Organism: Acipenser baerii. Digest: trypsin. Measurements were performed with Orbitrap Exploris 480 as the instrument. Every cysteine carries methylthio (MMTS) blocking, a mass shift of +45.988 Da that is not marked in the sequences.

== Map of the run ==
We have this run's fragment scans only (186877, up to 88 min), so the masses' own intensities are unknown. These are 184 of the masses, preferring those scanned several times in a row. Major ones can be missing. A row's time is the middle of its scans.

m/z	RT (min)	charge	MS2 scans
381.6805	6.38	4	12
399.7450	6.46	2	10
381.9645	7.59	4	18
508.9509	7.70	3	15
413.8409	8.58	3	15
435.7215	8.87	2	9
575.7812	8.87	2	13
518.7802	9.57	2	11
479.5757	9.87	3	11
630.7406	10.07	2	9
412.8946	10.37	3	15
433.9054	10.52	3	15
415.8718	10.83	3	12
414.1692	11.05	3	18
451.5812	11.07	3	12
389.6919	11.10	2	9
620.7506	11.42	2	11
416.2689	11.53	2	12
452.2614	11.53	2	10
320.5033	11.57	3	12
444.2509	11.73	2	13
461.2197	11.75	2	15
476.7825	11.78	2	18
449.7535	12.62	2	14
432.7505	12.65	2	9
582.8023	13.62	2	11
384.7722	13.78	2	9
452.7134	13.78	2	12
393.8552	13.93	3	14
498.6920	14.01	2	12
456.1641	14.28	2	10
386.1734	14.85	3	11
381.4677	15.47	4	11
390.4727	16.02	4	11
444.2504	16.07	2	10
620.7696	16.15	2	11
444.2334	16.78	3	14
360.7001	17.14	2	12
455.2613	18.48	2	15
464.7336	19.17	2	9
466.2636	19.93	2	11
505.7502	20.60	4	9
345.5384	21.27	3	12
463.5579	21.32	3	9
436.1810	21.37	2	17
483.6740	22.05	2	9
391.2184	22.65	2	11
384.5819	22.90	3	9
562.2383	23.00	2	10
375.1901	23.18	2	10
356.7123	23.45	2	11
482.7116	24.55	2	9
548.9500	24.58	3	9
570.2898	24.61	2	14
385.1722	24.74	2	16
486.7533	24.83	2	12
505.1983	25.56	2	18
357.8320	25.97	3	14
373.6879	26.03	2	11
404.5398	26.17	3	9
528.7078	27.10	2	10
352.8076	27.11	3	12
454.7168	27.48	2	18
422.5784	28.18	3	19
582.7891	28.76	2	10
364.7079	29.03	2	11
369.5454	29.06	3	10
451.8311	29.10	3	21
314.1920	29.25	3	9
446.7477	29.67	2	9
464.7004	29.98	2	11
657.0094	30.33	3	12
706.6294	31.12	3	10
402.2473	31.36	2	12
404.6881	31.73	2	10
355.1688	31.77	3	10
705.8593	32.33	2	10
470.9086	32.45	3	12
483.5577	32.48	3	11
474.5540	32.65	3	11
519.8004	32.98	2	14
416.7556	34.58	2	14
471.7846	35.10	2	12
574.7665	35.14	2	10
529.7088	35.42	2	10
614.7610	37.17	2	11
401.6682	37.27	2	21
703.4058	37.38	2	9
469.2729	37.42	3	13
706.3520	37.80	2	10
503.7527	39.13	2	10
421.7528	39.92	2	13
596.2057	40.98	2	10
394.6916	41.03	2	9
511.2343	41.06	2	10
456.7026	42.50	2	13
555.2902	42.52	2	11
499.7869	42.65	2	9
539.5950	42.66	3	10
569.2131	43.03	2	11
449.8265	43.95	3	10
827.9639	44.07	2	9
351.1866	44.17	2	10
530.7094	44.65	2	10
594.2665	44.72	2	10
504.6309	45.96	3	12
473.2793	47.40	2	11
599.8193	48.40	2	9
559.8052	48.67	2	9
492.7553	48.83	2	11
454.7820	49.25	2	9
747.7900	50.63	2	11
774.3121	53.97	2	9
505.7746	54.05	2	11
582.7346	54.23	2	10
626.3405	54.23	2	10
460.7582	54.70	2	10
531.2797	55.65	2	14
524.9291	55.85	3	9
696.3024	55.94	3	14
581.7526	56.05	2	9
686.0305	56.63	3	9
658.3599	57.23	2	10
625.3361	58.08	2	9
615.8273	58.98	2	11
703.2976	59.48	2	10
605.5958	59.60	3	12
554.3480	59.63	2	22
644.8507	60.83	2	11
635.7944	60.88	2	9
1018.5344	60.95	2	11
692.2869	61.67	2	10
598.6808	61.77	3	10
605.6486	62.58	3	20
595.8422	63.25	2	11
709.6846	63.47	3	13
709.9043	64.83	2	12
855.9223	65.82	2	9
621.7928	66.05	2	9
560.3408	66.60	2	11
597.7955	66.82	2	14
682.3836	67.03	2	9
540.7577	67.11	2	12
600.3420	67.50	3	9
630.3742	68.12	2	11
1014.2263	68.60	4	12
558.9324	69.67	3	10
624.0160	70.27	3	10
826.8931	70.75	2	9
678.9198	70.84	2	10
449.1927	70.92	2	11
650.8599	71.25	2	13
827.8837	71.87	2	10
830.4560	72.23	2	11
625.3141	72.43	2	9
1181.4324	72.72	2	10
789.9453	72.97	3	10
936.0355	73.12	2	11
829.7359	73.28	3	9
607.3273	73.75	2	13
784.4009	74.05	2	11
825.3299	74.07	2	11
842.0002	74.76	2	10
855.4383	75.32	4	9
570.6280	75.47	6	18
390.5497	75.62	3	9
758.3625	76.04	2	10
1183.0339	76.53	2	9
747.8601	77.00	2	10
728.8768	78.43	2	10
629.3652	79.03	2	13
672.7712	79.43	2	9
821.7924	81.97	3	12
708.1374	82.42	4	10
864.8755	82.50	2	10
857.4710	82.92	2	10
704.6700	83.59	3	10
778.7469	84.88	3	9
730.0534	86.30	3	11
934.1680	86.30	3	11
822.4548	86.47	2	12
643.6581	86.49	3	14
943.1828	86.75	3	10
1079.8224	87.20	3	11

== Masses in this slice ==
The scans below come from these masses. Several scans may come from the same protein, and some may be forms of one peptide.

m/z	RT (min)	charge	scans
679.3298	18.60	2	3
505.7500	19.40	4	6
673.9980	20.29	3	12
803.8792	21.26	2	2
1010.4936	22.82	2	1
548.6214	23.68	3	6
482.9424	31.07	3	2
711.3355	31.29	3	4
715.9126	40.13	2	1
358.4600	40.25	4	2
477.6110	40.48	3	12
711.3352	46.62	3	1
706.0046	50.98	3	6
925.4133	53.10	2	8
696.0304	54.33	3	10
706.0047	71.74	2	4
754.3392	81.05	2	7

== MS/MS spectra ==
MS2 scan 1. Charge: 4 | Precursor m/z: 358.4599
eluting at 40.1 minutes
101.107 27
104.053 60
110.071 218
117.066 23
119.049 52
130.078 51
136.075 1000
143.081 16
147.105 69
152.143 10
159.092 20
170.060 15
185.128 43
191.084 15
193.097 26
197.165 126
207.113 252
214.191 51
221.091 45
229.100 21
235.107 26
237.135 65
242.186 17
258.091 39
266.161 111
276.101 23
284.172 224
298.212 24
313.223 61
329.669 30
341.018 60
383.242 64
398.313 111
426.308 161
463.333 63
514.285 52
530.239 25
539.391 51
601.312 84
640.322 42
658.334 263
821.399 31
Assignment: KIALLAYGSMVHK
Match probability: 0.99
Alternative assignments: none found
From: a variant or close relative of Vitellogenin-like (AOXY_G13922, A0AAD8G1Q3, Acipenser oxyrinchus)
Labelled peaks:
  101.11 a(1)
  104.05 imm. M
  110.07 imm. H
  136.08 imm. Y
  185.13 IA internal
  193.10 YG-CO internal
  207.11 AY-CO internal
  214.19 a(2)
  221.09 YG internal
  235.11 AY internal
  237.14 VH internal
  242.19 b(2)
  258.09 GSM-H2O internal
  266.16 y(2)-H2O
  276.10 GSM internal
  284.17 y(2)
  298.21 IAL internal
  313.22 b(3)
  329.67 y(6)++
  383.24 y(3)
  398.31 a(4)
  426.31 b(4)
  514.29 y(4)
  539.39 b(5)
  601.31 y(5)
  640.32 y(6)-H2O
  658.33 y(6)
  821.40 y(7)

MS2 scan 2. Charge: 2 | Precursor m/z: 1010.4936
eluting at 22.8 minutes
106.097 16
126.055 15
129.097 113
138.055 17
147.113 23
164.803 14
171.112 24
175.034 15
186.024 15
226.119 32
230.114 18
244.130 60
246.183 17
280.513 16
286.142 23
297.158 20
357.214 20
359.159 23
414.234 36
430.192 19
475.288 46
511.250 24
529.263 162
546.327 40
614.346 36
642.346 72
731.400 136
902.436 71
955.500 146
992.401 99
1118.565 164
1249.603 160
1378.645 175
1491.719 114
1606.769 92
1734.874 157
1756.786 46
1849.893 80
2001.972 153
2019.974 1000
Assignment: VADKDIEMYSHGQATQVK
Match probability: 0.99
Alternative assignments: none found
From: a variant or close relative of Vitellogenin-like (AOXY_G13922, A0AAD8G1Q3, Acipenser oxyrinchus)
Labelled peaks:
  147.11 y(1)
  171.11 b(2)
  230.11 TQ internal
  244.13 DK internal
  246.18 y(2)
  286.14 b(3)
  357.21 y(3)-NH3
  359.16 DKD internal
  414.23 b(4)
  430.19 ADKD internal
  475.29 y(4)
  511.25 b(5)-H2O
  529.26 b(5)
  546.33 y(5)
  642.35 b(6)
  731.40 y(7)
  902.44 b(8)
  955.50 y(9)
  1118.57 y(10)
  1249.60 y(11)
  1378.65 y(12)
  1491.72 y(13)
  1606.77 y(14)
  1734.87 y(15)
  1756.79 b(16)-H2O
  1849.89 y(16)
  2019.97 parent

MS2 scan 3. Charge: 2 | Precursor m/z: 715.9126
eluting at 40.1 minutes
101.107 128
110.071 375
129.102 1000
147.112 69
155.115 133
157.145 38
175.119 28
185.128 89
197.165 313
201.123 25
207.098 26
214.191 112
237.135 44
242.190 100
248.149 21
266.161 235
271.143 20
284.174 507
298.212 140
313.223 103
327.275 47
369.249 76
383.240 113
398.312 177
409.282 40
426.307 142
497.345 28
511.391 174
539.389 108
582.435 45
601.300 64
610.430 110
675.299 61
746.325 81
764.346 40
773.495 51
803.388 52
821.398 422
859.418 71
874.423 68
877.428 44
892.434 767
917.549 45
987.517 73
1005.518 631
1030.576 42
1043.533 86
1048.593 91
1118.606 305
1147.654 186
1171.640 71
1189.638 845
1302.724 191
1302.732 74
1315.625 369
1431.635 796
Same neutral mass as scan 1, in a different charge state and at about the same time. The peaks in common include scan 1's b(2), b(3), b(4), b(5), y(2), y(3) and y(7).
Assignment: KIALLAYGSMVHK
Match probability: 0.99
Alternative assignments: none found
From: a variant or close relative of Vitellogenin-like (AOXY_G13922, A0AAD8G1Q3, Acipenser oxyrinchus)
Labelled peaks:
  101.11 a(1)
  110.07 imm. H
  129.10 y(1)-H2O
  147.11 y(1)
  185.13 IA internal
  214.19 a(2)
  237.14 VH internal
  242.19 b(2)
  266.16 y(2)-H2O
  284.17 y(2)
  298.21 IAL internal
  313.22 b(3)
  369.25 ALLA internal
  383.24 y(3)
  398.31 a(4)
  409.28 b(4)-NH3
  426.31 b(4)
  539.39 b(5)
  582.44 a(6)
  610.43 b(6)
  773.50 b(7)
  803.39 y(7)-H2O
  821.40 y(7)
  874.42 y(8)-H2O
  892.43 y(8)
  917.55 b(9)
  987.52 y(9)-H2O
  1005.52 y(9)
  1030.58 b(10)-H2O
  1048.59 b(10)
  1118.61 y(10)
  1147.65 b(11)
  1171.64 y(11)-H2O
  1189.64 y(11)
  1302.72 y(12)

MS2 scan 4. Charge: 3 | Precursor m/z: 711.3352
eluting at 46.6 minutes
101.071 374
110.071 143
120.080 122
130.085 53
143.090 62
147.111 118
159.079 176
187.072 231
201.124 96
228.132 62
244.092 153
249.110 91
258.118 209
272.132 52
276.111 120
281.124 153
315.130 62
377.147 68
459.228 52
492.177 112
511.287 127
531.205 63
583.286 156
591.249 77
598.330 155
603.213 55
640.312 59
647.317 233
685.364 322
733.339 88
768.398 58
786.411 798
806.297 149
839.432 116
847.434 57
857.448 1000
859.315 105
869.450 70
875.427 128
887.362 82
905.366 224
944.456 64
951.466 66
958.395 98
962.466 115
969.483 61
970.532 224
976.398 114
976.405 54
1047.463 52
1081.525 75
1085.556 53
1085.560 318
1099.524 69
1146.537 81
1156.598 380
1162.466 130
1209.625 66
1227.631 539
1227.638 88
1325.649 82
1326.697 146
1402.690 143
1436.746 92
Assignment: ADQDTM(+15.99)QVAADIATSSHVQK
Match probability: 0.99
Alternative assignments: none found
From: a variant or close relative of Vitellogenin-like (AOXY_G13922, A0AAD8G1Q3, Acipenser oxyrinchus)
Labelled peaks:
  101.07 imm. Q
  110.07 imm. H
  130.09 y(1)-NH3
  147.11 y(1)
  159.08 a(2)
  187.07 b(2)
  244.09 DQ internal
  315.13 b(3)
  377.15 TM(+15.99)Q internal
  492.18 QDTM(+15.99) internal
  531.21 b(5)
  598.33 y(5)
  685.36 y(6)
  768.40 y(7)-H2O
  786.41 y(7)
  806.30 b(7)
  839.43 y(8)-H2O
  857.45 y(8)
  887.36 b(8)-H2O
  905.37 b(8)
  958.40 b(9)-H2O
  970.53 y(9)
  976.41 b(9)
  1085.56 y(10)
  1156.60 y(11)
  1162.47 b(11)
  1209.63 y(12)-H2O
  1227.63 y(12)
  1326.70 y(13)
  1436.75 y(14)-H2O

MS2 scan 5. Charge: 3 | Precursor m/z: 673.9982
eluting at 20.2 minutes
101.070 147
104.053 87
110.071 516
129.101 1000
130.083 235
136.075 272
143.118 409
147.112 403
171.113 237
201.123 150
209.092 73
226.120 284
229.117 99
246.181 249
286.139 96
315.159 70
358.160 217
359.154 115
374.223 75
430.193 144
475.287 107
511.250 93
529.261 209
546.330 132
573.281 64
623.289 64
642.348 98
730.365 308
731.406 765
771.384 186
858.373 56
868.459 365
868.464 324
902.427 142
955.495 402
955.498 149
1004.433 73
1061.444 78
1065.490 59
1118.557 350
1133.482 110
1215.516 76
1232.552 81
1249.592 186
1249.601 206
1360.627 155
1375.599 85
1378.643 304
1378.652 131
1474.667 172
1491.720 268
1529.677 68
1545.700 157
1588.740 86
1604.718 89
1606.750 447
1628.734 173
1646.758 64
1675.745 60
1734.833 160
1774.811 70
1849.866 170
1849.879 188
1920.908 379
The same neutral mass as scan 2, in a different charge state, but 3 min earlier. Recurring here: scan 2's y(7), y(9), y(10), y(11), y(12), y(13), y(14) and y(16).
Assignment: VADKDIEMYSHGQATQVK
Match probability: 0.99
Alternative assignments: none found
From: a variant or close relative of Vitellogenin-like (AOXY_G13922, A0AAD8G1Q3, Acipenser oxyrinchus)
Labelled peaks:
  101.07 imm. Q
  104.05 imm. M
  110.07 imm. H
  129.10 y(1)-H2O
  136.08 imm. Y
  143.12 a(2)
  147.11 y(1)
  171.11 b(2)
  201.12 DI-CO internal
  229.12 DI internal
  246.18 y(2)
  286.14 b(3)
  358.16 DIE internal
  359.15 DKD internal
  430.19 ADKD internal
  475.29 y(4)
  511.25 b(5)-H2O
  529.26 b(5)
  546.33 y(5)
  642.35 b(6)
  731.41 y(7)
  771.38 b(7)
  868.46 y(8)
  902.43 b(8)
  955.50 y(9)
  1065.49 b(9)
  1118.56 y(10)
  1249.60 y(11)
  1360.63 y(12)-H2O
  1378.64 y(12)
  1474.67 b(13)
  1491.72 y(13)
  1545.70 b(14)
  1588.74 y(14)-H2O
  1606.75 y(14)
  1628.73 b(15)-H2O
  1646.76 b(15)
  1734.83 y(15)
  1774.81 b(16)
  1849.88 y(16)
  1920.91 y(17)

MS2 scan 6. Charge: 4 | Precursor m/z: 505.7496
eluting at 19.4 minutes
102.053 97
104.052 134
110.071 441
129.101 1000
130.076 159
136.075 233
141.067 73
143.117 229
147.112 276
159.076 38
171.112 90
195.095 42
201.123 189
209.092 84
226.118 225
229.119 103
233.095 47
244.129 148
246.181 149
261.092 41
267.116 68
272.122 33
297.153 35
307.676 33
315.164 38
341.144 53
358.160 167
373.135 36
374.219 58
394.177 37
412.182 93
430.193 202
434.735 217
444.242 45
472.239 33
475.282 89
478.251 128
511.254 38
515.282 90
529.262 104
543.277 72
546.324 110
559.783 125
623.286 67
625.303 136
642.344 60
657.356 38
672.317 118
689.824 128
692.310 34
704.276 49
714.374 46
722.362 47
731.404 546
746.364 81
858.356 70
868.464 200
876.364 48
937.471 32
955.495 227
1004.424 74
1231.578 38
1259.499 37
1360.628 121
Same neutral mass as scan 2, at another charge, but 3 min earlier. Shared peaks include scan 2's b(5), b(6), y(1), y(2), y(4), y(5), y(7) and y(9).
Assignment: VADKDIEMYSHGQATQVK
Match probability: 0.99
Alternative assignments: none found
From: a variant or close relative of Vitellogenin-like (AOXY_G13922, A0AAD8G1Q3, Acipenser oxyrinchus)
Labelled peaks:
  102.05 imm. E
  104.05 imm. M
  110.07 imm. H
  129.10 y(1)-H2O
  136.08 imm. Y
  143.12 a(2)
  147.11 y(1)
  171.11 b(2)
  201.12 DI-CO internal
  229.12 DI internal
  233.10 EM-CO internal
  244.13 DK internal
  246.18 y(2)
  261.09 EM internal
  315.16 ADK internal
  358.16 DIE internal
  430.19 ADKD internal
  434.74 y(8)++
  472.24 DKDI internal
  475.28 y(4)
  478.25 y(9)++
  511.25 b(5)-H2O
  529.26 b(5)
  546.32 y(5)
  559.78 y(10)++
  625.30 y(11)++
  642.34 b(6)
  657.36 y(6)-NH3
  689.82 y(12)++
  714.37 y(7)-NH3
  731.40 y(7)
  746.36 y(13)++
  868.46 y(8)
  955.50 y(9)
  1231.58 y(11)-H2O
  1360.63 y(12)-H2O

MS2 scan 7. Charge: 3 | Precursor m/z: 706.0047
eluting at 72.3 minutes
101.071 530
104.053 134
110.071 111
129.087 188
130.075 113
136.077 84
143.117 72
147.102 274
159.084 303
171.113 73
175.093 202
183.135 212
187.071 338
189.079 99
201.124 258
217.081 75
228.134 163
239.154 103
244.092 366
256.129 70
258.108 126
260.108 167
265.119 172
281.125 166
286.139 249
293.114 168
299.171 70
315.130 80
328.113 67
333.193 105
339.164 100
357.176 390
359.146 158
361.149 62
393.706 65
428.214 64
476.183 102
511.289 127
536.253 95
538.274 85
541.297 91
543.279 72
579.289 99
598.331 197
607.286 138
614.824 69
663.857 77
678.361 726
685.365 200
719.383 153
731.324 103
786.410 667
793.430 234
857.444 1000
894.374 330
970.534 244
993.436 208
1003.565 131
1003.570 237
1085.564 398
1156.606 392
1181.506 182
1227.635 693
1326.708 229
Compared with scan 4, this peptide measures about 15.99 Da lighter. The peaks in common include that scan's y(6), y(7), y(8), y(9), y(10), y(11), y(12) and y(13).
Assignment: ADQDTMQVAADIATSSHVQK
Match probability: 0.99
Alternative assignments: none found
From: a variant or close relative of Vitellogenin-like (AOXY_G13922, A0AAD8G1Q3, Acipenser oxyrinchus)
Labelled peaks:
  101.07 imm. Q
  104.05 imm. M
  110.07 imm. H
  187.07 b(2)
  258.11 AAD internal
  299.17 QVA internal
  315.13 b(3)
  357.18 VAAD internal
  393.71 y(7)++
  476.18 QDTM internal
  511.29 y(4)
  543.28 y(10)++
  598.33 y(5)
  663.86 y(13)++
  685.37 y(6)
  719.38 y(14)-NH3++
  786.41 y(7)
  857.44 y(8)
  970.53 y(9)
  1085.56 y(10)
  1156.61 y(11)
  1227.64 y(12)
  1326.71 y(13)

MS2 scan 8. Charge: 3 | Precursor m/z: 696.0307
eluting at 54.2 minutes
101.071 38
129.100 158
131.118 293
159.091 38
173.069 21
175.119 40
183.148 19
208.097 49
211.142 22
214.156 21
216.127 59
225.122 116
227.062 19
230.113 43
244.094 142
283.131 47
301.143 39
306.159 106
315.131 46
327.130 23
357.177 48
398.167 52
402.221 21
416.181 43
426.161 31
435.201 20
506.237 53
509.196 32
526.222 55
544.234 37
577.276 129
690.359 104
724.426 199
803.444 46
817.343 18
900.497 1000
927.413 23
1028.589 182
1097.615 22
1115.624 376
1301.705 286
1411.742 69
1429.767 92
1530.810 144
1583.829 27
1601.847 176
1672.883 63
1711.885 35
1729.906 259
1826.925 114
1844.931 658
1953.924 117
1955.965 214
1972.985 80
Assignment: LQDGAATQWSKPLLAAEMR
Match probability: 0.99
Alternative assignments: none found
From: a variant or close relative of Vitellogenin-like (AOXY_G13922, A0AAD8G1Q3, Acipenser oxyrinchus)
Labelled peaks:
  101.07 imm. Q
  159.09 imm. W
  175.12 y(1)
  183.15 PL-CO internal
  211.14 PL internal
  214.16 a(2)
  225.12 b(2)-NH3
  230.11 TQ internal
  244.09 QD internal
  306.16 y(2)
  315.13 DGAA internal
  357.18 b(3)
  435.20 y(3)
  506.24 y(4)
  577.28 y(5)
  690.36 y(6)
  803.44 y(7)
  900.50 y(8)
  1028.59 y(9)
  1097.62 y(10)-H2O
  1115.62 y(10)
  1301.71 y(11)
  1411.74 y(12)-H2O
  1429.77 y(12)
  1530.81 y(13)
  1583.83 y(14)-H2O
  1601.85 y(14)
  1672.88 y(15)
  1711.89 y(16)-H2O
  1729.91 y(16)
  1826.93 y(17)-H2O
  1844.93 y(17)
  1955.97 y(18)-NH3
  1972.99 y(18)

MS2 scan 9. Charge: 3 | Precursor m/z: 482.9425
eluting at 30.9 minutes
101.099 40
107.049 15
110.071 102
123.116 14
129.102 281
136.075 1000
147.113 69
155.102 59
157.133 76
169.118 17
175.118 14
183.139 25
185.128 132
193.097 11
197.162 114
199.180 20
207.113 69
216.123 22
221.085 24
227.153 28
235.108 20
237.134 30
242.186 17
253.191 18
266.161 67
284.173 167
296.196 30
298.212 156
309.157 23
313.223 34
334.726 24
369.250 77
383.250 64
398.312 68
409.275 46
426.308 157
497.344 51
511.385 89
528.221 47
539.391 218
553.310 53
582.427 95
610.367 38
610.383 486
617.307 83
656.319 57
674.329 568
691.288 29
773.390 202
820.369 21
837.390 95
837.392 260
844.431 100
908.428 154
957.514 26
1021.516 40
Compared with scan 3, the neutral mass is about 16.00 Da heavier. Recurring here: that scan's b(2), b(3), b(4), b(5), y(1) and y(2). Shifted by that mass: that scan's y(7) to 837.39, y(8) to 908.43, y(9) to 1021.52.
Assignment: KIALLAYGSM(+15.99)VHK
Match probability: 0.99
Alternative assignments: none found
From: a variant or close relative of Vitellogenin-like (AOXY_G13922, A0AAD8G1Q3, Acipenser oxyrinchus)
Labelled peaks:
  110.07 imm. H
  129.10 y(1)-H2O
  136.08 imm. Y
  147.11 y(1)
  157.13 IA-CO internal
  185.13 IA internal
  207.11 AY-CO internal
  235.11 AY internal
  237.13 VH internal
  242.19 b(2)
  266.16 y(2)-H2O
  284.17 y(2)
  296.20 b(3)-NH3
  298.21 IAL internal
  309.16 y(5)++
  313.22 b(3)
  369.25 ALLA internal
  398.31 a(4)
  426.31 b(4)
  539.39 b(5)
  553.31 y(5)-CH4SO
  617.31 y(5)
  656.32 y(6)-H2O
  674.33 y(6)
  773.39 y(7)-CH4SO
  820.37 y(7)-NH3
  837.39 y(7)
  844.43 y(8)-CH4SO
  908.43 y(8)
  957.51 y(9)-CH4SO
  1021.52 y(9)

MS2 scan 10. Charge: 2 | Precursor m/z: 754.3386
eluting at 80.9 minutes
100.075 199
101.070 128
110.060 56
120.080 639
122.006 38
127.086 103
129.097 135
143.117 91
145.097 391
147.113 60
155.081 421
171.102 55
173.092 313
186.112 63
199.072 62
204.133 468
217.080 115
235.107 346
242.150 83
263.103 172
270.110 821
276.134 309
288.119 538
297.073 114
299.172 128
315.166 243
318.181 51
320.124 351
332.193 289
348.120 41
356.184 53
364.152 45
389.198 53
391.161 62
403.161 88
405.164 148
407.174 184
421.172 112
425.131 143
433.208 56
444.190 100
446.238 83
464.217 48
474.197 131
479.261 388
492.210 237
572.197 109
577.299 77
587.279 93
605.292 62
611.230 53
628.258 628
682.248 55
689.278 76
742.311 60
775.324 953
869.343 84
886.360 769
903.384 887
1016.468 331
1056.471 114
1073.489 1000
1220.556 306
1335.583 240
Assignment: ATDFGIQFCFQGK
Match probability: 0.99
Alternative assignments: none found
From: a variant or close relative of Vitellogenin-like (AOXY_G13922, A0AAD8G1Q3, Acipenser oxyrinchus)
Labelled peaks:
  101.07 imm. Q
  120.08 imm. F
  145.10 a(2)
  147.11 y(1)
  155.08 b(2)-H2O
  173.09 b(2)
  199.07 TD-H2O internal
  204.13 y(2)
  217.08 TD internal
  235.11 DF-CO internal
  242.15 IQ internal
  263.10 DF internal
  270.11 b(3)-H2O
  276.13 QF internal
  288.12 b(3)
  297.07 FC internal
  299.17 GIQ internal
  315.17 y(3)-NH3
  318.18 FGI internal
  320.12 DFG internal
  332.19 y(3)
  364.15 TDF internal
  421.17 TDFG internal
  425.13 QFC internal
  433.21 DFGI internal
  446.24 FGIQ internal
  464.22 a(5)
  474.20 b(5)-H2O
  479.26 y(4)
  492.21 b(5)
  572.20 QFCF internal
  577.30 a(6)
  587.28 b(6)-H2O
  605.29 b(6)
  611.23 y(5)-NH3
  628.26 y(5)
  775.32 y(6)
  886.36 y(7)-NH3
  903.38 y(7)
  1016.47 y(8)
  1056.47 y(9)-NH3
  1073.49 y(9)
  1220.56 y(10)
  1335.58 y(11)

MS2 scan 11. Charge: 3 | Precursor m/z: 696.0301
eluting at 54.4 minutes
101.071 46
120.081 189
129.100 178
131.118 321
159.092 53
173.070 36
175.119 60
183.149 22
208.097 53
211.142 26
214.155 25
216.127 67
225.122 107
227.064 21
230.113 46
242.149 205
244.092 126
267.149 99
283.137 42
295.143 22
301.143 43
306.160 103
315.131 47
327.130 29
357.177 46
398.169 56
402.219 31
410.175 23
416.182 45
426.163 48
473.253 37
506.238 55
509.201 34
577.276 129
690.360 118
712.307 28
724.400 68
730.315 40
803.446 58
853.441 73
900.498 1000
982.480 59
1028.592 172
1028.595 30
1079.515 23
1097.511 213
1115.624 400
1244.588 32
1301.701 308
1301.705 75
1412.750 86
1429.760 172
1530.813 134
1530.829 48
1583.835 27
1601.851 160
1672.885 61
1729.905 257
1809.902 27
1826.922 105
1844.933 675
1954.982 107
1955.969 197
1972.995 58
Same precursor as scan 8 and at about the same time. The peaks in common include that scan's y(11), y(12), y(13), y(14), y(15), y(16), y(17) and y(18).
Assignment: LQDGAATQWSKPLLAAEMR
Match probability: 0.99
Alternative assignments: none found
From: a variant or close relative of Vitellogenin-like (AOXY_G13922, A0AAD8G1Q3, Acipenser oxyrinchus)
Labelled peaks:
  101.07 imm. Q
  159.09 imm. W
  175.12 y(1)
  214.16 a(2)
  225.12 b(2)-NH3
  230.11 TQ internal
  242.15 b(2)
  244.09 QD internal
  306.16 y(2)
  315.13 DGAA internal
  357.18 b(3)
  506.24 y(4)
  577.28 y(5)
  690.36 y(6)
  803.45 y(7)
  900.50 y(8)
  1028.59 y(9)
  1115.62 y(10)
  1301.71 y(11)
  1429.76 y(12)
  1530.81 y(13)
  1583.84 y(14)-H2O
  1601.85 y(14)
  1672.89 y(15)
  1729.91 y(16)
  1826.92 y(17)-H2O
  1844.93 y(17)
  1954.98 y(18)-H2O
  1955.97 y(18)-NH3
  1973.00 y(18)

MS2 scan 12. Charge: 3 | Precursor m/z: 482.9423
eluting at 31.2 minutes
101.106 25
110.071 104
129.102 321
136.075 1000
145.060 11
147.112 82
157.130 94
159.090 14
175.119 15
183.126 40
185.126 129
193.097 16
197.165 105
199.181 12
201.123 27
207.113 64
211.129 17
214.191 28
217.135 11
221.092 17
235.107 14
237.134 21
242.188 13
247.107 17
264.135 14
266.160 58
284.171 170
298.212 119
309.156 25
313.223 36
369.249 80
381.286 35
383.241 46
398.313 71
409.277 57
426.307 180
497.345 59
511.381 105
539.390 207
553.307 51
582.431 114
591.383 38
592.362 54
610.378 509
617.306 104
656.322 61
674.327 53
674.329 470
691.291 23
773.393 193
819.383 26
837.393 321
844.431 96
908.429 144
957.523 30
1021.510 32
The same precursor as scan 9 and at about the same time. Recurring here: scan 9's y(1), y(2), y(5), y(5)++, y(6), y(7), y(8) and y(9).
Assignment: KIALLAYGSM(+15.99)VHK
Match probability: 0.99
Alternative assignments: none found
From: a variant or close relative of Vitellogenin-like (AOXY_G13922, A0AAD8G1Q3, Acipenser oxyrinchus)
Labelled peaks:
  101.11 a(1)
  110.07 imm. H
  129.10 y(1)-H2O
  136.08 imm. Y
  145.06 GS internal
  147.11 y(1)
  193.10 YG-CO internal
  207.11 AY-CO internal
  214.19 a(2)
  221.09 YG internal
  235.11 AY internal
  237.13 VH internal
  242.19 b(2)
  266.16 y(2)-H2O
  284.17 y(2)
  298.21 IAL internal
  309.16 y(5)++
  313.22 b(3)
  369.25 ALLA internal
  383.24 y(3)
  398.31 a(4)
  409.28 b(4)-NH3
  426.31 b(4)
  539.39 b(5)
  553.31 y(5)-CH4SO
  617.31 y(5)
  656.32 y(6)-H2O
  674.33 y(6)
  773.39 y(7)-CH4SO
  819.38 y(7)-H2O
  837.39 y(7)
  844.43 y(8)-CH4SO
  908.43 y(8)
  1021.51 y(9)

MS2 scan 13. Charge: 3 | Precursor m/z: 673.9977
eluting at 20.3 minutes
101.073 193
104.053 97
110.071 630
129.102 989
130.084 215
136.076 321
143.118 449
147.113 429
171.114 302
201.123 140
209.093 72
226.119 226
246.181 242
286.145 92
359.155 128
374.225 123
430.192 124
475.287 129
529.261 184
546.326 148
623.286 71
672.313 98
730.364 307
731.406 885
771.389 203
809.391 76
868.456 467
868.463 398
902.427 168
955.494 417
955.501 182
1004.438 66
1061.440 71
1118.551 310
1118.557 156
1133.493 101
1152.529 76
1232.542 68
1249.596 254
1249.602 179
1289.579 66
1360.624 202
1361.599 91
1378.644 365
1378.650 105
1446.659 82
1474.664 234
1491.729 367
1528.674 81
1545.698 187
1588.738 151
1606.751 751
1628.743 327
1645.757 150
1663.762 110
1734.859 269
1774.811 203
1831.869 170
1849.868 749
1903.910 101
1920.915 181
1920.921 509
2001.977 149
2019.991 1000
The same neutral mass as scan 2, at another charge, but 3 min earlier. The peaks in common include scan 2's y(9), y(10), y(11), y(12), y(13), y(14), y(15) and y(16).
Assignment: VADKDIEMYSHGQATQVK
Match probability: 0.99
Alternative assignments: none found
From: a variant or close relative of Vitellogenin-like (AOXY_G13922, A0AAD8G1Q3, Acipenser oxyrinchus)
Labelled peaks:
  104.05 imm. M
  110.07 imm. H
  129.10 y(1)-H2O
  130.08 y(1)-NH3
  136.08 imm. Y
  143.12 a(2)
  147.11 y(1)
  171.11 b(2)
  246.18 y(2)
  359.16 DKD internal
  430.19 ADKD internal
  475.29 y(4)
  529.26 b(5)
  546.33 y(5)
  731.41 y(7)
  771.39 b(7)
  868.46 y(8)
  902.43 b(8)
  955.49 y(9)
  1118.56 y(10)
  1152.53 b(10)
  1249.60 y(11)
  1289.58 b(11)
  1360.62 y(12)-H2O
  1361.60 y(12)-NH3
  1378.64 y(12)
  1474.66 b(13)
  1491.73 y(13)
  1528.67 b(14)-NH3
  1545.70 b(14)
  1588.74 y(14)-H2O
  1606.75 y(14)
  1628.74 b(15)-H2O
  1734.86 y(15)
  1774.81 b(16)
  1831.87 y(16)-H2O
  1849.87 y(16)
  1903.91 y(17)-NH3
  1920.92 y(17)
  2019.99 parent

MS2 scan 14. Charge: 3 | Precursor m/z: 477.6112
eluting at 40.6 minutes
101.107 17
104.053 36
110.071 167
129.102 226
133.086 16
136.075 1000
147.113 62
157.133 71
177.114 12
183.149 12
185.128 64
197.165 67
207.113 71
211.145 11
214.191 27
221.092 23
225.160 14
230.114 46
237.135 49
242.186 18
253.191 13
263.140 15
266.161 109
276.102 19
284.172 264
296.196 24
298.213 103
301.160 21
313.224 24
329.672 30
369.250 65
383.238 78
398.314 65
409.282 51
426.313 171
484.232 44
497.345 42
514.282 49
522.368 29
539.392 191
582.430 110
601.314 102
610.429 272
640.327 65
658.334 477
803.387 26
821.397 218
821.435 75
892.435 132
The same neutral mass as scan 3, in a different charge state and at about the same time. The peaks in common include that scan's b(3), b(5), b(6), y(1), y(2), y(3), y(7) and y(8).
Assignment: KIALLAYGSMVHK
Match probability: 0.99
Alternative assignments: none found
From: a variant or close relative of Vitellogenin-like (AOXY_G13922, A0AAD8G1Q3, Acipenser oxyrinchus)
Labelled peaks:
  101.11 a(1)
  104.05 imm. M
  110.07 imm. H
  129.10 y(1)-H2O
  136.08 imm. Y
  147.11 y(1)
  157.13 IA-CO internal
  185.13 IA internal
  214.19 a(2)
  221.09 YG internal
  225.16 b(2)-NH3
  237.14 VH internal
  242.19 b(2)
  266.16 y(2)-H2O
  276.10 GSM internal
  284.17 y(2)
  296.20 b(3)-NH3
  298.21 IAL internal
  301.16 y(5)++
  313.22 b(3)
  329.67 y(6)++
  369.25 ALLA internal
  383.24 y(3)
  409.28 b(4)-NH3
  514.28 y(4)
  522.37 b(5)-NH3
  539.39 b(5)
  582.43 a(6)
  601.31 y(5)
  610.43 b(6)
  640.33 y(6)-H2O
  658.33 y(6)
  803.39 y(7)-H2O
  821.40 y(7)
  892.44 y(8)

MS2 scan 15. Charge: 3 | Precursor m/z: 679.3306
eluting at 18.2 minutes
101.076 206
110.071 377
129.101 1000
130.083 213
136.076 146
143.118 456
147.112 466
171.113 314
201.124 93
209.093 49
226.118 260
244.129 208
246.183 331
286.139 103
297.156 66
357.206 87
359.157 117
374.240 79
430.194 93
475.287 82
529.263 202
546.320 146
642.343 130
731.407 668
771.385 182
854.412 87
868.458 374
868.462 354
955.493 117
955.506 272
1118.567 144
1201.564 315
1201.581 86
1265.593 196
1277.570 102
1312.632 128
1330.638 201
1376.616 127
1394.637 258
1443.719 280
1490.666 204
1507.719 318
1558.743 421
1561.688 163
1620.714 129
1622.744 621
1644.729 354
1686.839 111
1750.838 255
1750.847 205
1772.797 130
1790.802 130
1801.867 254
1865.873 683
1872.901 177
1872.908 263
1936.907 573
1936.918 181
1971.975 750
Against scan 5, this peptide measures about 16.00 Da heavier. Recurring here: that scan's y(1), y(2), y(4), y(5), y(7), y(8), y(9) and y(10). Shifted by that mass: that scan's b(13) to 1490.67, b(14) to 1561.69, b(16) to 1790.80, y(11) to 1265.59, y(12) to 1394.64.
Assignment: VADKDIEM(+15.99)YSHGQATQVK
Match probability: 0.99
Alternative assignments: none found
From: a variant or close relative of Vitellogenin-like (AOXY_G13922, A0AAD8G1Q3, Acipenser oxyrinchus)
Labelled peaks:
  110.07 imm. H
  129.10 y(1)-H2O
  136.08 imm. Y
  143.12 a(2)
  147.11 y(1)
  171.11 b(2)
  244.13 DK internal
  246.18 y(2)
  286.14 b(3)
  359.16 DKD internal
  374.24 y(3)
  430.19 ADKD internal
  475.29 y(4)
  529.26 b(5)
  546.32 y(5)
  642.34 b(6)
  731.41 y(7)
  771.39 b(7)
  868.46 y(8)
  955.49 y(9)
  1118.57 y(10)
  1265.59 y(11)
  1330.64 y(12)-CH4SO
  1376.62 y(12)-H2O
  1394.64 y(12)
  1443.72 y(13)-CH4SO
  1490.67 b(13)
  1507.72 y(13)
  1558.74 y(14)-CH4SO
  1561.69 b(14)
  1622.74 y(14)
  1644.73 b(15)-H2O
  1686.84 y(15)-CH4SO
  1750.85 y(15)
  1772.80 b(16)-H2O
  1790.80 b(16)
  1801.87 y(16)-CH4SO
  1865.87 y(16)
  1872.91 y(17)-CH4SO
  1936.91 y(17)

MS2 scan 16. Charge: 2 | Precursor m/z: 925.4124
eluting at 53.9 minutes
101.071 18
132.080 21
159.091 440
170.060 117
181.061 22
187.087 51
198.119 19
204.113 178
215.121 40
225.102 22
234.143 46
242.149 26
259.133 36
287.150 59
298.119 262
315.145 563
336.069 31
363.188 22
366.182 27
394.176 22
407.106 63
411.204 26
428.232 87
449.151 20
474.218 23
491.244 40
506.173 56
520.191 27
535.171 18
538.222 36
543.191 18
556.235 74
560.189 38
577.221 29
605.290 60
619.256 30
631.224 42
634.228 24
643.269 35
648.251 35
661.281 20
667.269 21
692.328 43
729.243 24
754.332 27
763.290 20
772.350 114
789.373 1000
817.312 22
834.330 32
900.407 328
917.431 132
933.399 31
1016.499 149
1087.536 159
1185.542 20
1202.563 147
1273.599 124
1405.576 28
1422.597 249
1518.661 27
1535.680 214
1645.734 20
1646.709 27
Assignment: WQICADAVQPSNQESK
Match probability: 0.99
Alternative assignments: none found
From: a variant or close relative of Vitellogenin-like (AOXY_G13922, A0AAD8G1Q3, Acipenser oxyrinchus)
Labelled peaks:
  101.07 imm. Q
  159.09 imm. W
  234.14 y(2)
  242.15 QI internal
  287.15 a(2)
  298.12 b(2)-NH3
  315.15 b(2)
  336.07 CAD internal
  363.19 y(3)
  407.11 CADA internal
  411.20 b(3)-NH3
  428.23 b(3)
  449.15 ICAD internal
  474.22 y(4)-NH3
  491.24 y(4)
  556.24 PSNQE internal
  577.22 b(4)
  605.29 y(5)
  643.27 PSNQES internal
  692.33 y(6)
  763.29 b(6)
  772.35 y(7)-NH3
  789.37 y(7)
  834.33 b(7)
  900.41 y(8)-NH3
  917.43 y(8)
  933.40 b(8)
  1016.50 y(9)
  1087.54 y(10)
  1185.54 y(11)-NH3
  1202.56 y(11)
  1273.60 y(12)
  1405.58 y(13)-NH3
  1422.60 y(13)
  1518.66 y(14)-NH3
  1535.68 y(14)
  1645.73 y(15)-H2O
  1646.71 y(15)-NH3

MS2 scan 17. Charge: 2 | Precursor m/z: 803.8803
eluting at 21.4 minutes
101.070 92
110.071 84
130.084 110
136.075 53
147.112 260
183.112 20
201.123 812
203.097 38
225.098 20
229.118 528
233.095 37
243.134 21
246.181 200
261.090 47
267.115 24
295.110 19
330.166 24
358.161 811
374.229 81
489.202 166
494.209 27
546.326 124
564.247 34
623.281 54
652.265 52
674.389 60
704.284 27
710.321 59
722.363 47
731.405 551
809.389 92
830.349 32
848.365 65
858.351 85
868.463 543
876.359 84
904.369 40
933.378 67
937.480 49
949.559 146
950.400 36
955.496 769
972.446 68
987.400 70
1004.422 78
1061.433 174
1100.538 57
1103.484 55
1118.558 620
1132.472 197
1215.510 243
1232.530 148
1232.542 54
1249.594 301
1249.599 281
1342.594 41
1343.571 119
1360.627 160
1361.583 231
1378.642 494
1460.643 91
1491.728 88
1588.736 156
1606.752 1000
Compared with scan 6, this peptide measures about 413.22 Da lighter. Recurring here: that scan's y(1), y(2), y(5), y(7), y(8) and y(9). Shifted by that mass: scan 6's b(6) to 229.12 (b(2) here).
Assignment: DIEMYSHGQATQVK
Match probability: 0.99
Alternative assignments: none found
From: a variant or close relative of Vitellogenin-like (AOXY_G13922, A0AAD8G1Q3, Acipenser oxyrinchus)
Labelled peaks:
  101.07 imm. Q
  110.07 imm. H
  130.08 y(1)-NH3
  136.08 imm. Y
  147.11 y(1)
  201.12 a(2)
  225.10 SH internal
  229.12 b(2)
  233.10 EM-CO internal
  243.13 IE internal
  246.18 y(2)
  261.09 EM internal
  267.12 MY-CO internal
  295.11 MY internal
  330.17 a(3)
  358.16 b(3)
  489.20 b(4)
  546.33 y(5)
  652.27 b(5)
  674.39 y(6)
  731.41 y(7)
  848.37 a(7)
  858.35 b(7)-H2O
  868.46 y(8)
  876.36 b(7)
  933.38 b(8)
  937.48 y(9)-H2O
  955.50 y(9)
  1061.43 b(9)
  1118.56 y(10)
  1132.47 b(10)
  1215.51 b(11)-H2O
  1249.60 y(11)
  1343.57 b(12)-H2O
  1360.63 y(12)-H2O
  1361.58 b(12)
  1378.64 y(12)
  1460.64 b(13)
  1491.73 y(13)
  1606.75 parent

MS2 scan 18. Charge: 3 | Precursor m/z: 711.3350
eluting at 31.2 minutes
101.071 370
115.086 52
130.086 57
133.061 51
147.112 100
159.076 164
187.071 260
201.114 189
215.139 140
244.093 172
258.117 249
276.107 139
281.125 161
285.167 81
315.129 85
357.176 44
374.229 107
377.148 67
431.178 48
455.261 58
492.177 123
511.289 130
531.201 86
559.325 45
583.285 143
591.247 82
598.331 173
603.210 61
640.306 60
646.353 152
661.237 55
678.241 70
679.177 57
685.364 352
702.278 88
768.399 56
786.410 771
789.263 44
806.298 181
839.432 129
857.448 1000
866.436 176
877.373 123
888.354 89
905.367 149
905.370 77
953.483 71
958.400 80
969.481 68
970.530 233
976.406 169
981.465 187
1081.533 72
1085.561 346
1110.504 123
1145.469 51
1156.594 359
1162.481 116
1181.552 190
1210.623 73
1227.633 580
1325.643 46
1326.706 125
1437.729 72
The same precursor as scan 4, but 15 min earlier. The peaks in common include scan 4's y(6), y(7), y(8), y(9), y(10), y(11), y(12) and y(13).
Assignment: ADQDTM(+15.99)QVAADIATSSHVQK
Match probability: 0.99
Alternative assignments: none found
From: a variant or close relative of Vitellogenin-like (AOXY_G13922, A0AAD8G1Q3, Acipenser oxyrinchus)
Labelled peaks:
  101.07 imm. Q
  130.09 y(1)-NH3
  147.11 y(1)
  159.08 a(2)
  187.07 b(2)
  244.09 DQ internal
  315.13 b(3)
  357.18 VAAD internal
  377.15 TM(+15.99)Q internal
  492.18 QDTM(+15.99) internal
  531.20 b(5)
  598.33 y(5)
  678.24 b(6)
  685.36 y(6)
  768.40 y(7)-H2O
  786.41 y(7)
  789.26 b(7)-NH3
  806.30 b(7)
  839.43 y(8)-H2O
  857.45 y(8)
  877.37 a(8)
  905.37 b(8)
  958.40 b(9)-H2O
  970.53 y(9)
  976.41 b(9)
  1085.56 y(10)
  1156.59 y(11)
  1162.48 b(11)
  1227.63 y(12)
  1326.71 y(13)
  1437.73 y(14)-NH3

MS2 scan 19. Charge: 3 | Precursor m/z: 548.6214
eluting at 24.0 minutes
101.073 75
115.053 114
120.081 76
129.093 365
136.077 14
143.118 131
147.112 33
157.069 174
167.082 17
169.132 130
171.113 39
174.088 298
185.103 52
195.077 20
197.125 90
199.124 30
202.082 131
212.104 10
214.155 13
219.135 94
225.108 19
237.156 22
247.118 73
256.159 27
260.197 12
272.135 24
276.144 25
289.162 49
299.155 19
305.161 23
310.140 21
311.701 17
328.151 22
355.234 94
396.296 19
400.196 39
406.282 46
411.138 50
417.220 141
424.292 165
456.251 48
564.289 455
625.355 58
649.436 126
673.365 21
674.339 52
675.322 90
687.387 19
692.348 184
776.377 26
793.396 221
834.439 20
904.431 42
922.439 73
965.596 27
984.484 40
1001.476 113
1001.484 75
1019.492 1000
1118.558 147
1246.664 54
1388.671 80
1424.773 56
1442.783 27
Assignment: NSPVKVPETQFQNR
Match probability: 0.99
Alternative assignments: none found
From: a variant or close relative of Vitellogenin-like (AOXY_G13922, A0AAD8G1Q3, Acipenser oxyrinchus)
Labelled peaks:
  120.08 imm. F
  174.09 a(2)
  202.08 b(2)
  272.14 y(2)-NH3
  289.16 y(2)
  310.14 PET-H2O internal
  328.15 PET internal
  400.20 y(3)-NH3
  417.22 y(3)
  424.29 PVKV internal
  564.29 y(4)
  673.37 y(11)++
  675.32 y(5)-NH3
  692.35 y(5)
  793.40 y(6)
  834.44 b(8)-NH3
  904.43 y(7)-H2O
  922.44 y(7)
  1001.48 y(8)-H2O
  1019.49 y(8)
  1118.56 y(9)
  1246.66 y(10)
  1424.77 y(12)-H2O
  1442.78 y(12)

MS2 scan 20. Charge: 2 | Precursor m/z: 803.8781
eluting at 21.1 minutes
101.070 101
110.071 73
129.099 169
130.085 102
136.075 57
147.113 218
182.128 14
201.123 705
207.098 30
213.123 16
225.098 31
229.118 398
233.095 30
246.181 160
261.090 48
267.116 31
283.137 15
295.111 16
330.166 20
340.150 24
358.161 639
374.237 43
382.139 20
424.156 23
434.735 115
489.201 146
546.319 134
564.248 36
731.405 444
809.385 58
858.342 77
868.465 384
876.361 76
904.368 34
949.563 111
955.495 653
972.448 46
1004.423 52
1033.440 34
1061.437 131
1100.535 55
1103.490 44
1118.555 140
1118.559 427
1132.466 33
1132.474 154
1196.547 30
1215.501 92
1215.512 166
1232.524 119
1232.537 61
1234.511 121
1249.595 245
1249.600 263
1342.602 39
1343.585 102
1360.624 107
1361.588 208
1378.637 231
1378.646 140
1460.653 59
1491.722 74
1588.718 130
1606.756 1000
The same precursor as scan 17 and at about the same time. Recurring here: scan 17's y(5), y(7), y(8), y(9), y(10), y(11), y(12) and y(13).
Assignment: DIEMYSHGQATQVK
Match probability: 0.99
Alternative assignments: none found
From: a variant or close relative of Vitellogenin-like (AOXY_G13922, A0AAD8G1Q3, Acipenser oxyrinchus)
Labelled peaks:
  101.07 imm. Q
  110.07 imm. H
  130.09 y(1)-NH3
  136.08 imm. Y
  147.11 y(1)
  201.12 a(2)
  225.10 SH internal
  229.12 b(2)
  233.10 EM-CO internal
  246.18 y(2)
  261.09 EM internal
  267.12 MY-CO internal
  295.11 MY internal
  330.17 a(3)
  340.15 b(3)-H2O
  358.16 b(3)
  374.24 y(3)
  424.16 EMY internal
  434.74 y(8)++
  489.20 b(4)
  546.32 y(5)
  731.41 y(7)
  858.34 b(7)-H2O
  868.47 y(8)
  876.36 b(7)
  955.50 y(9)
  1033.44 a(9)
  1061.44 b(9)
  1118.56 y(10)
  1132.47 b(10)
  1215.51 b(11)-H2O
  1249.60 y(11)
  1360.62 y(12)-H2O
  1361.59 b(12)
  1378.65 y(12)
  1460.65 b(13)
  1491.72 y(13)
  1606.76 parent

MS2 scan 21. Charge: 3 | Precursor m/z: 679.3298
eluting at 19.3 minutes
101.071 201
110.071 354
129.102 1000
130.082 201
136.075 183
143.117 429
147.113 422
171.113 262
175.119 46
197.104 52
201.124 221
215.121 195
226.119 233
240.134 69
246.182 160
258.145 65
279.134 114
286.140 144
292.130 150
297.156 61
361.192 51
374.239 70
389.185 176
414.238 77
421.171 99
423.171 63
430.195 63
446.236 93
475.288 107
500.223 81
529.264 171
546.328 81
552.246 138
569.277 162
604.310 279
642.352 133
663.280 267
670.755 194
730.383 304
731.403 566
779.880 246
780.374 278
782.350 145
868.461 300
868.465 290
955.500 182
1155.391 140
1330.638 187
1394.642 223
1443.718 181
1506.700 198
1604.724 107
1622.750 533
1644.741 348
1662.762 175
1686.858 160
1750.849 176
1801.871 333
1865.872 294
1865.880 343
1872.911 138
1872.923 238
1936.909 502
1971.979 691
Same precursor as scan 15. Recurring here: that scan's y(7), y(8), y(9), y(12), y(14), y(15), y(16) and y(17).
Assignment: VADKDIEM(+15.99)YSHGQATQVK
Match probability: 0.99
Alternative assignments: none found
From: a variant or close relative of Vitellogenin-like (AOXY_G13922, A0AAD8G1Q3, Acipenser oxyrinchus)
Labelled peaks:
  101.07 imm. Q
  110.07 imm. H
  129.10 y(1)-H2O
  136.08 imm. Y
  143.12 a(2)
  147.11 y(1)
  171.11 b(2)
  246.18 y(2)
  258.15 a(3)
  286.14 b(3)
  374.24 y(3)
  414.24 b(4)
  430.20 ADKD internal
  475.29 y(4)
  529.26 b(5)
  546.33 y(5)
  642.35 b(6)
  731.40 y(7)
  868.47 y(8)
  955.50 y(9)
  1330.64 y(12)-CH4SO
  1394.64 y(12)
  1443.72 y(13)-CH4SO
  1604.72 y(14)-H2O
  1622.75 y(14)
  1644.74 b(15)-H2O
  1662.76 b(15)
  1686.86 y(15)-CH4SO
  1750.85 y(15)
  1801.87 y(16)-CH4SO
  1865.87 y(16)
  1872.91 y(17)-CH4SO
  1936.91 y(17)

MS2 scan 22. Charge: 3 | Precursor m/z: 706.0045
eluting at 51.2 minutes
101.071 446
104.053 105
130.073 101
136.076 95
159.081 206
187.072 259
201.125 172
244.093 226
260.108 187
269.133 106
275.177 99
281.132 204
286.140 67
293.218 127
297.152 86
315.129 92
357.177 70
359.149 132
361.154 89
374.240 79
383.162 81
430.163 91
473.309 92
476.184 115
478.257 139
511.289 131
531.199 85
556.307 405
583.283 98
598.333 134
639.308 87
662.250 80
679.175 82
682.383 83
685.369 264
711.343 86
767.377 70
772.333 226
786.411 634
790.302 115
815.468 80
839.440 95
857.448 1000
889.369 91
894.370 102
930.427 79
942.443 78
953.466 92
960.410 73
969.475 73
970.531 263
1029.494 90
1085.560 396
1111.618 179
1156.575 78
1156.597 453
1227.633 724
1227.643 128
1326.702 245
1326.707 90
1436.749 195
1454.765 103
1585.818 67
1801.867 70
Same precursor as scan 7, but 21 min earlier. Recurring here: scan 7's y(6), y(7), y(8), y(9), y(10), y(11), y(12) and y(13).
Assignment: ADQDTMQVAADIATSSHVQK
Match probability: 0.99
Alternative assignments: none found
From: a variant or close relative of Vitellogenin-like (AOXY_G13922, A0AAD8G1Q3, Acipenser oxyrinchus)
Labelled peaks:
  101.07 imm. Q
  104.05 imm. M
  187.07 b(2)
  244.09 DQ internal
  260.11 MQ internal
  315.13 b(3)
  357.18 VAAD internal
  361.15 TMQ internal
  374.24 y(3)
  430.16 b(4)
  476.18 QDTM internal
  531.20 b(5)
  598.33 y(5)
  662.25 b(6)
  685.37 y(6)
  786.41 y(7)
  790.30 b(7)
  839.44 y(8)-H2O
  857.45 y(8)
  889.37 b(8)
  960.41 b(9)
  970.53 y(9)
  1085.56 y(10)
  1156.60 y(11)
  1227.63 y(12)
  1326.70 y(13)
  1436.75 y(14)-H2O
  1454.77 y(14)
  1585.82 y(15)
  1801.87 y(17)

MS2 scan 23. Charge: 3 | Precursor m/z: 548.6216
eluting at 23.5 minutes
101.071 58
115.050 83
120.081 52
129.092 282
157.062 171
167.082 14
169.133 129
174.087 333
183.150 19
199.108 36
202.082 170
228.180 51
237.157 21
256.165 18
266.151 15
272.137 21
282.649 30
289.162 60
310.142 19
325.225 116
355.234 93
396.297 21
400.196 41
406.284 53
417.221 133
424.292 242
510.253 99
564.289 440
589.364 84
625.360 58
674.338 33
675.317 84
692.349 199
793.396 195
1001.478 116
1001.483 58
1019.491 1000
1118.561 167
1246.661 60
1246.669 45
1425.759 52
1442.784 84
The same precursor as scan 19. Recurring here: that scan's y(3), y(4), y(5), y(6), y(8), y(9), y(10) and y(12).
Assignment: NSPVKVPETQFQNR
Match probability: 0.99
Alternative assignments: none found
From: a variant or close relative of Vitellogenin-like (AOXY_G13922, A0AAD8G1Q3, Acipenser oxyrinchus)
Labelled peaks:
  101.07 imm. Q
  120.08 imm. F
  174.09 a(2)
  202.08 b(2)
  272.14 y(2)-NH3
  282.65 y(4)++
  289.16 y(2)
  325.23 PVK internal
  400.20 y(3)-NH3
  417.22 y(3)
  424.29 PVKV internal
  510.25 y(8)++
  564.29 y(4)
  675.32 y(5)-NH3
  692.35 y(5)
  793.40 y(6)
  1001.48 y(8)-H2O
  1019.49 y(8)
  1118.56 y(9)
  1246.66 y(10)
  1425.76 y(12)-NH3
  1442.78 y(12)

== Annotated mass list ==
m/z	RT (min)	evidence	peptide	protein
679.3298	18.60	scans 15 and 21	VADKDIEM(+15.99)YSHGQATQVK	a variant or close relative of Vitellogenin-like (A0AAD8G1Q3)
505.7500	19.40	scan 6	VADKDIEMYSHGQATQVK	a variant or close relative of Vitellogenin-like (A0AAD8G1Q3)
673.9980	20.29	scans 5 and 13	VADKDIEMYSHGQATQVK	a variant or close relative of Vitellogenin-like (A0AAD8G1Q3)
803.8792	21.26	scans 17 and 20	DIEMYSHGQATQVK	a variant or close relative of Vitellogenin-like (A0AAD8G1Q3)
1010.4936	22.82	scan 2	VADKDIEMYSHGQATQVK	a variant or close relative of Vitellogenin-like (A0AAD8G1Q3)
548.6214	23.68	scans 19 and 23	NSPVKVPETQFQNR	a variant or close relative of Vitellogenin-like (A0AAD8G1Q3)
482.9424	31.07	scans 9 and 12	KIALLAYGSM(+15.99)VHK	a variant or close relative of Vitellogenin-like (A0AAD8G1Q3)
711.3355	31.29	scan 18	ADQDTM(+15.99)QVAADIATSSHVQK	a variant or close relative of Vitellogenin-like (A0AAD8G1Q3)
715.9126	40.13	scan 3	KIALLAYGSMVHK	a variant or close relative of Vitellogenin-like (A0AAD8G1Q3)
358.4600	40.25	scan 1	KIALLAYGSMVHK	a variant or close relative of Vitellogenin-like (A0AAD8G1Q3)
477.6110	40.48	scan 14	KIALLAYGSMVHK	a variant or close relative of Vitellogenin-like (A0AAD8G1Q3)
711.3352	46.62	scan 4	ADQDTM(+15.99)QVAADIATSSHVQK	a variant or close relative of Vitellogenin-like (A0AAD8G1Q3)
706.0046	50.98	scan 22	ADQDTMQVAADIATSSHVQK	a variant or close relative of Vitellogenin-like (A0AAD8G1Q3)
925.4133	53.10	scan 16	WQICADAVQPSNQESK	a variant or close relative of Vitellogenin-like (A0AAD8G1Q3)
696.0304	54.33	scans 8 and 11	LQDGAATQWSKPLLAAEMR	a variant or close relative of Vitellogenin-like (A0AAD8G1Q3)
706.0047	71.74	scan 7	ADQDTMQVAADIATSSHVQK	a variant or close relative of Vitellogenin-like (A0AAD8G1Q3)
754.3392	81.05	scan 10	ATDFGIQFCFQGK	a variant or close relative of Vitellogenin-like (A0AAD8G1Q3)

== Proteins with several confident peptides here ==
- Scans 1, 2, 3, 4, 5, 6, 7, 8, 9, 10, 11, 12, 13, 14, 15, 16, 17, 18, 19, 20, 21, 22 and 23: 8 peptides of Vitellogenin-like (AOXY_G13922, A0AAD8G1Q3, Acipenser oxyrinchus) or of its close relatives.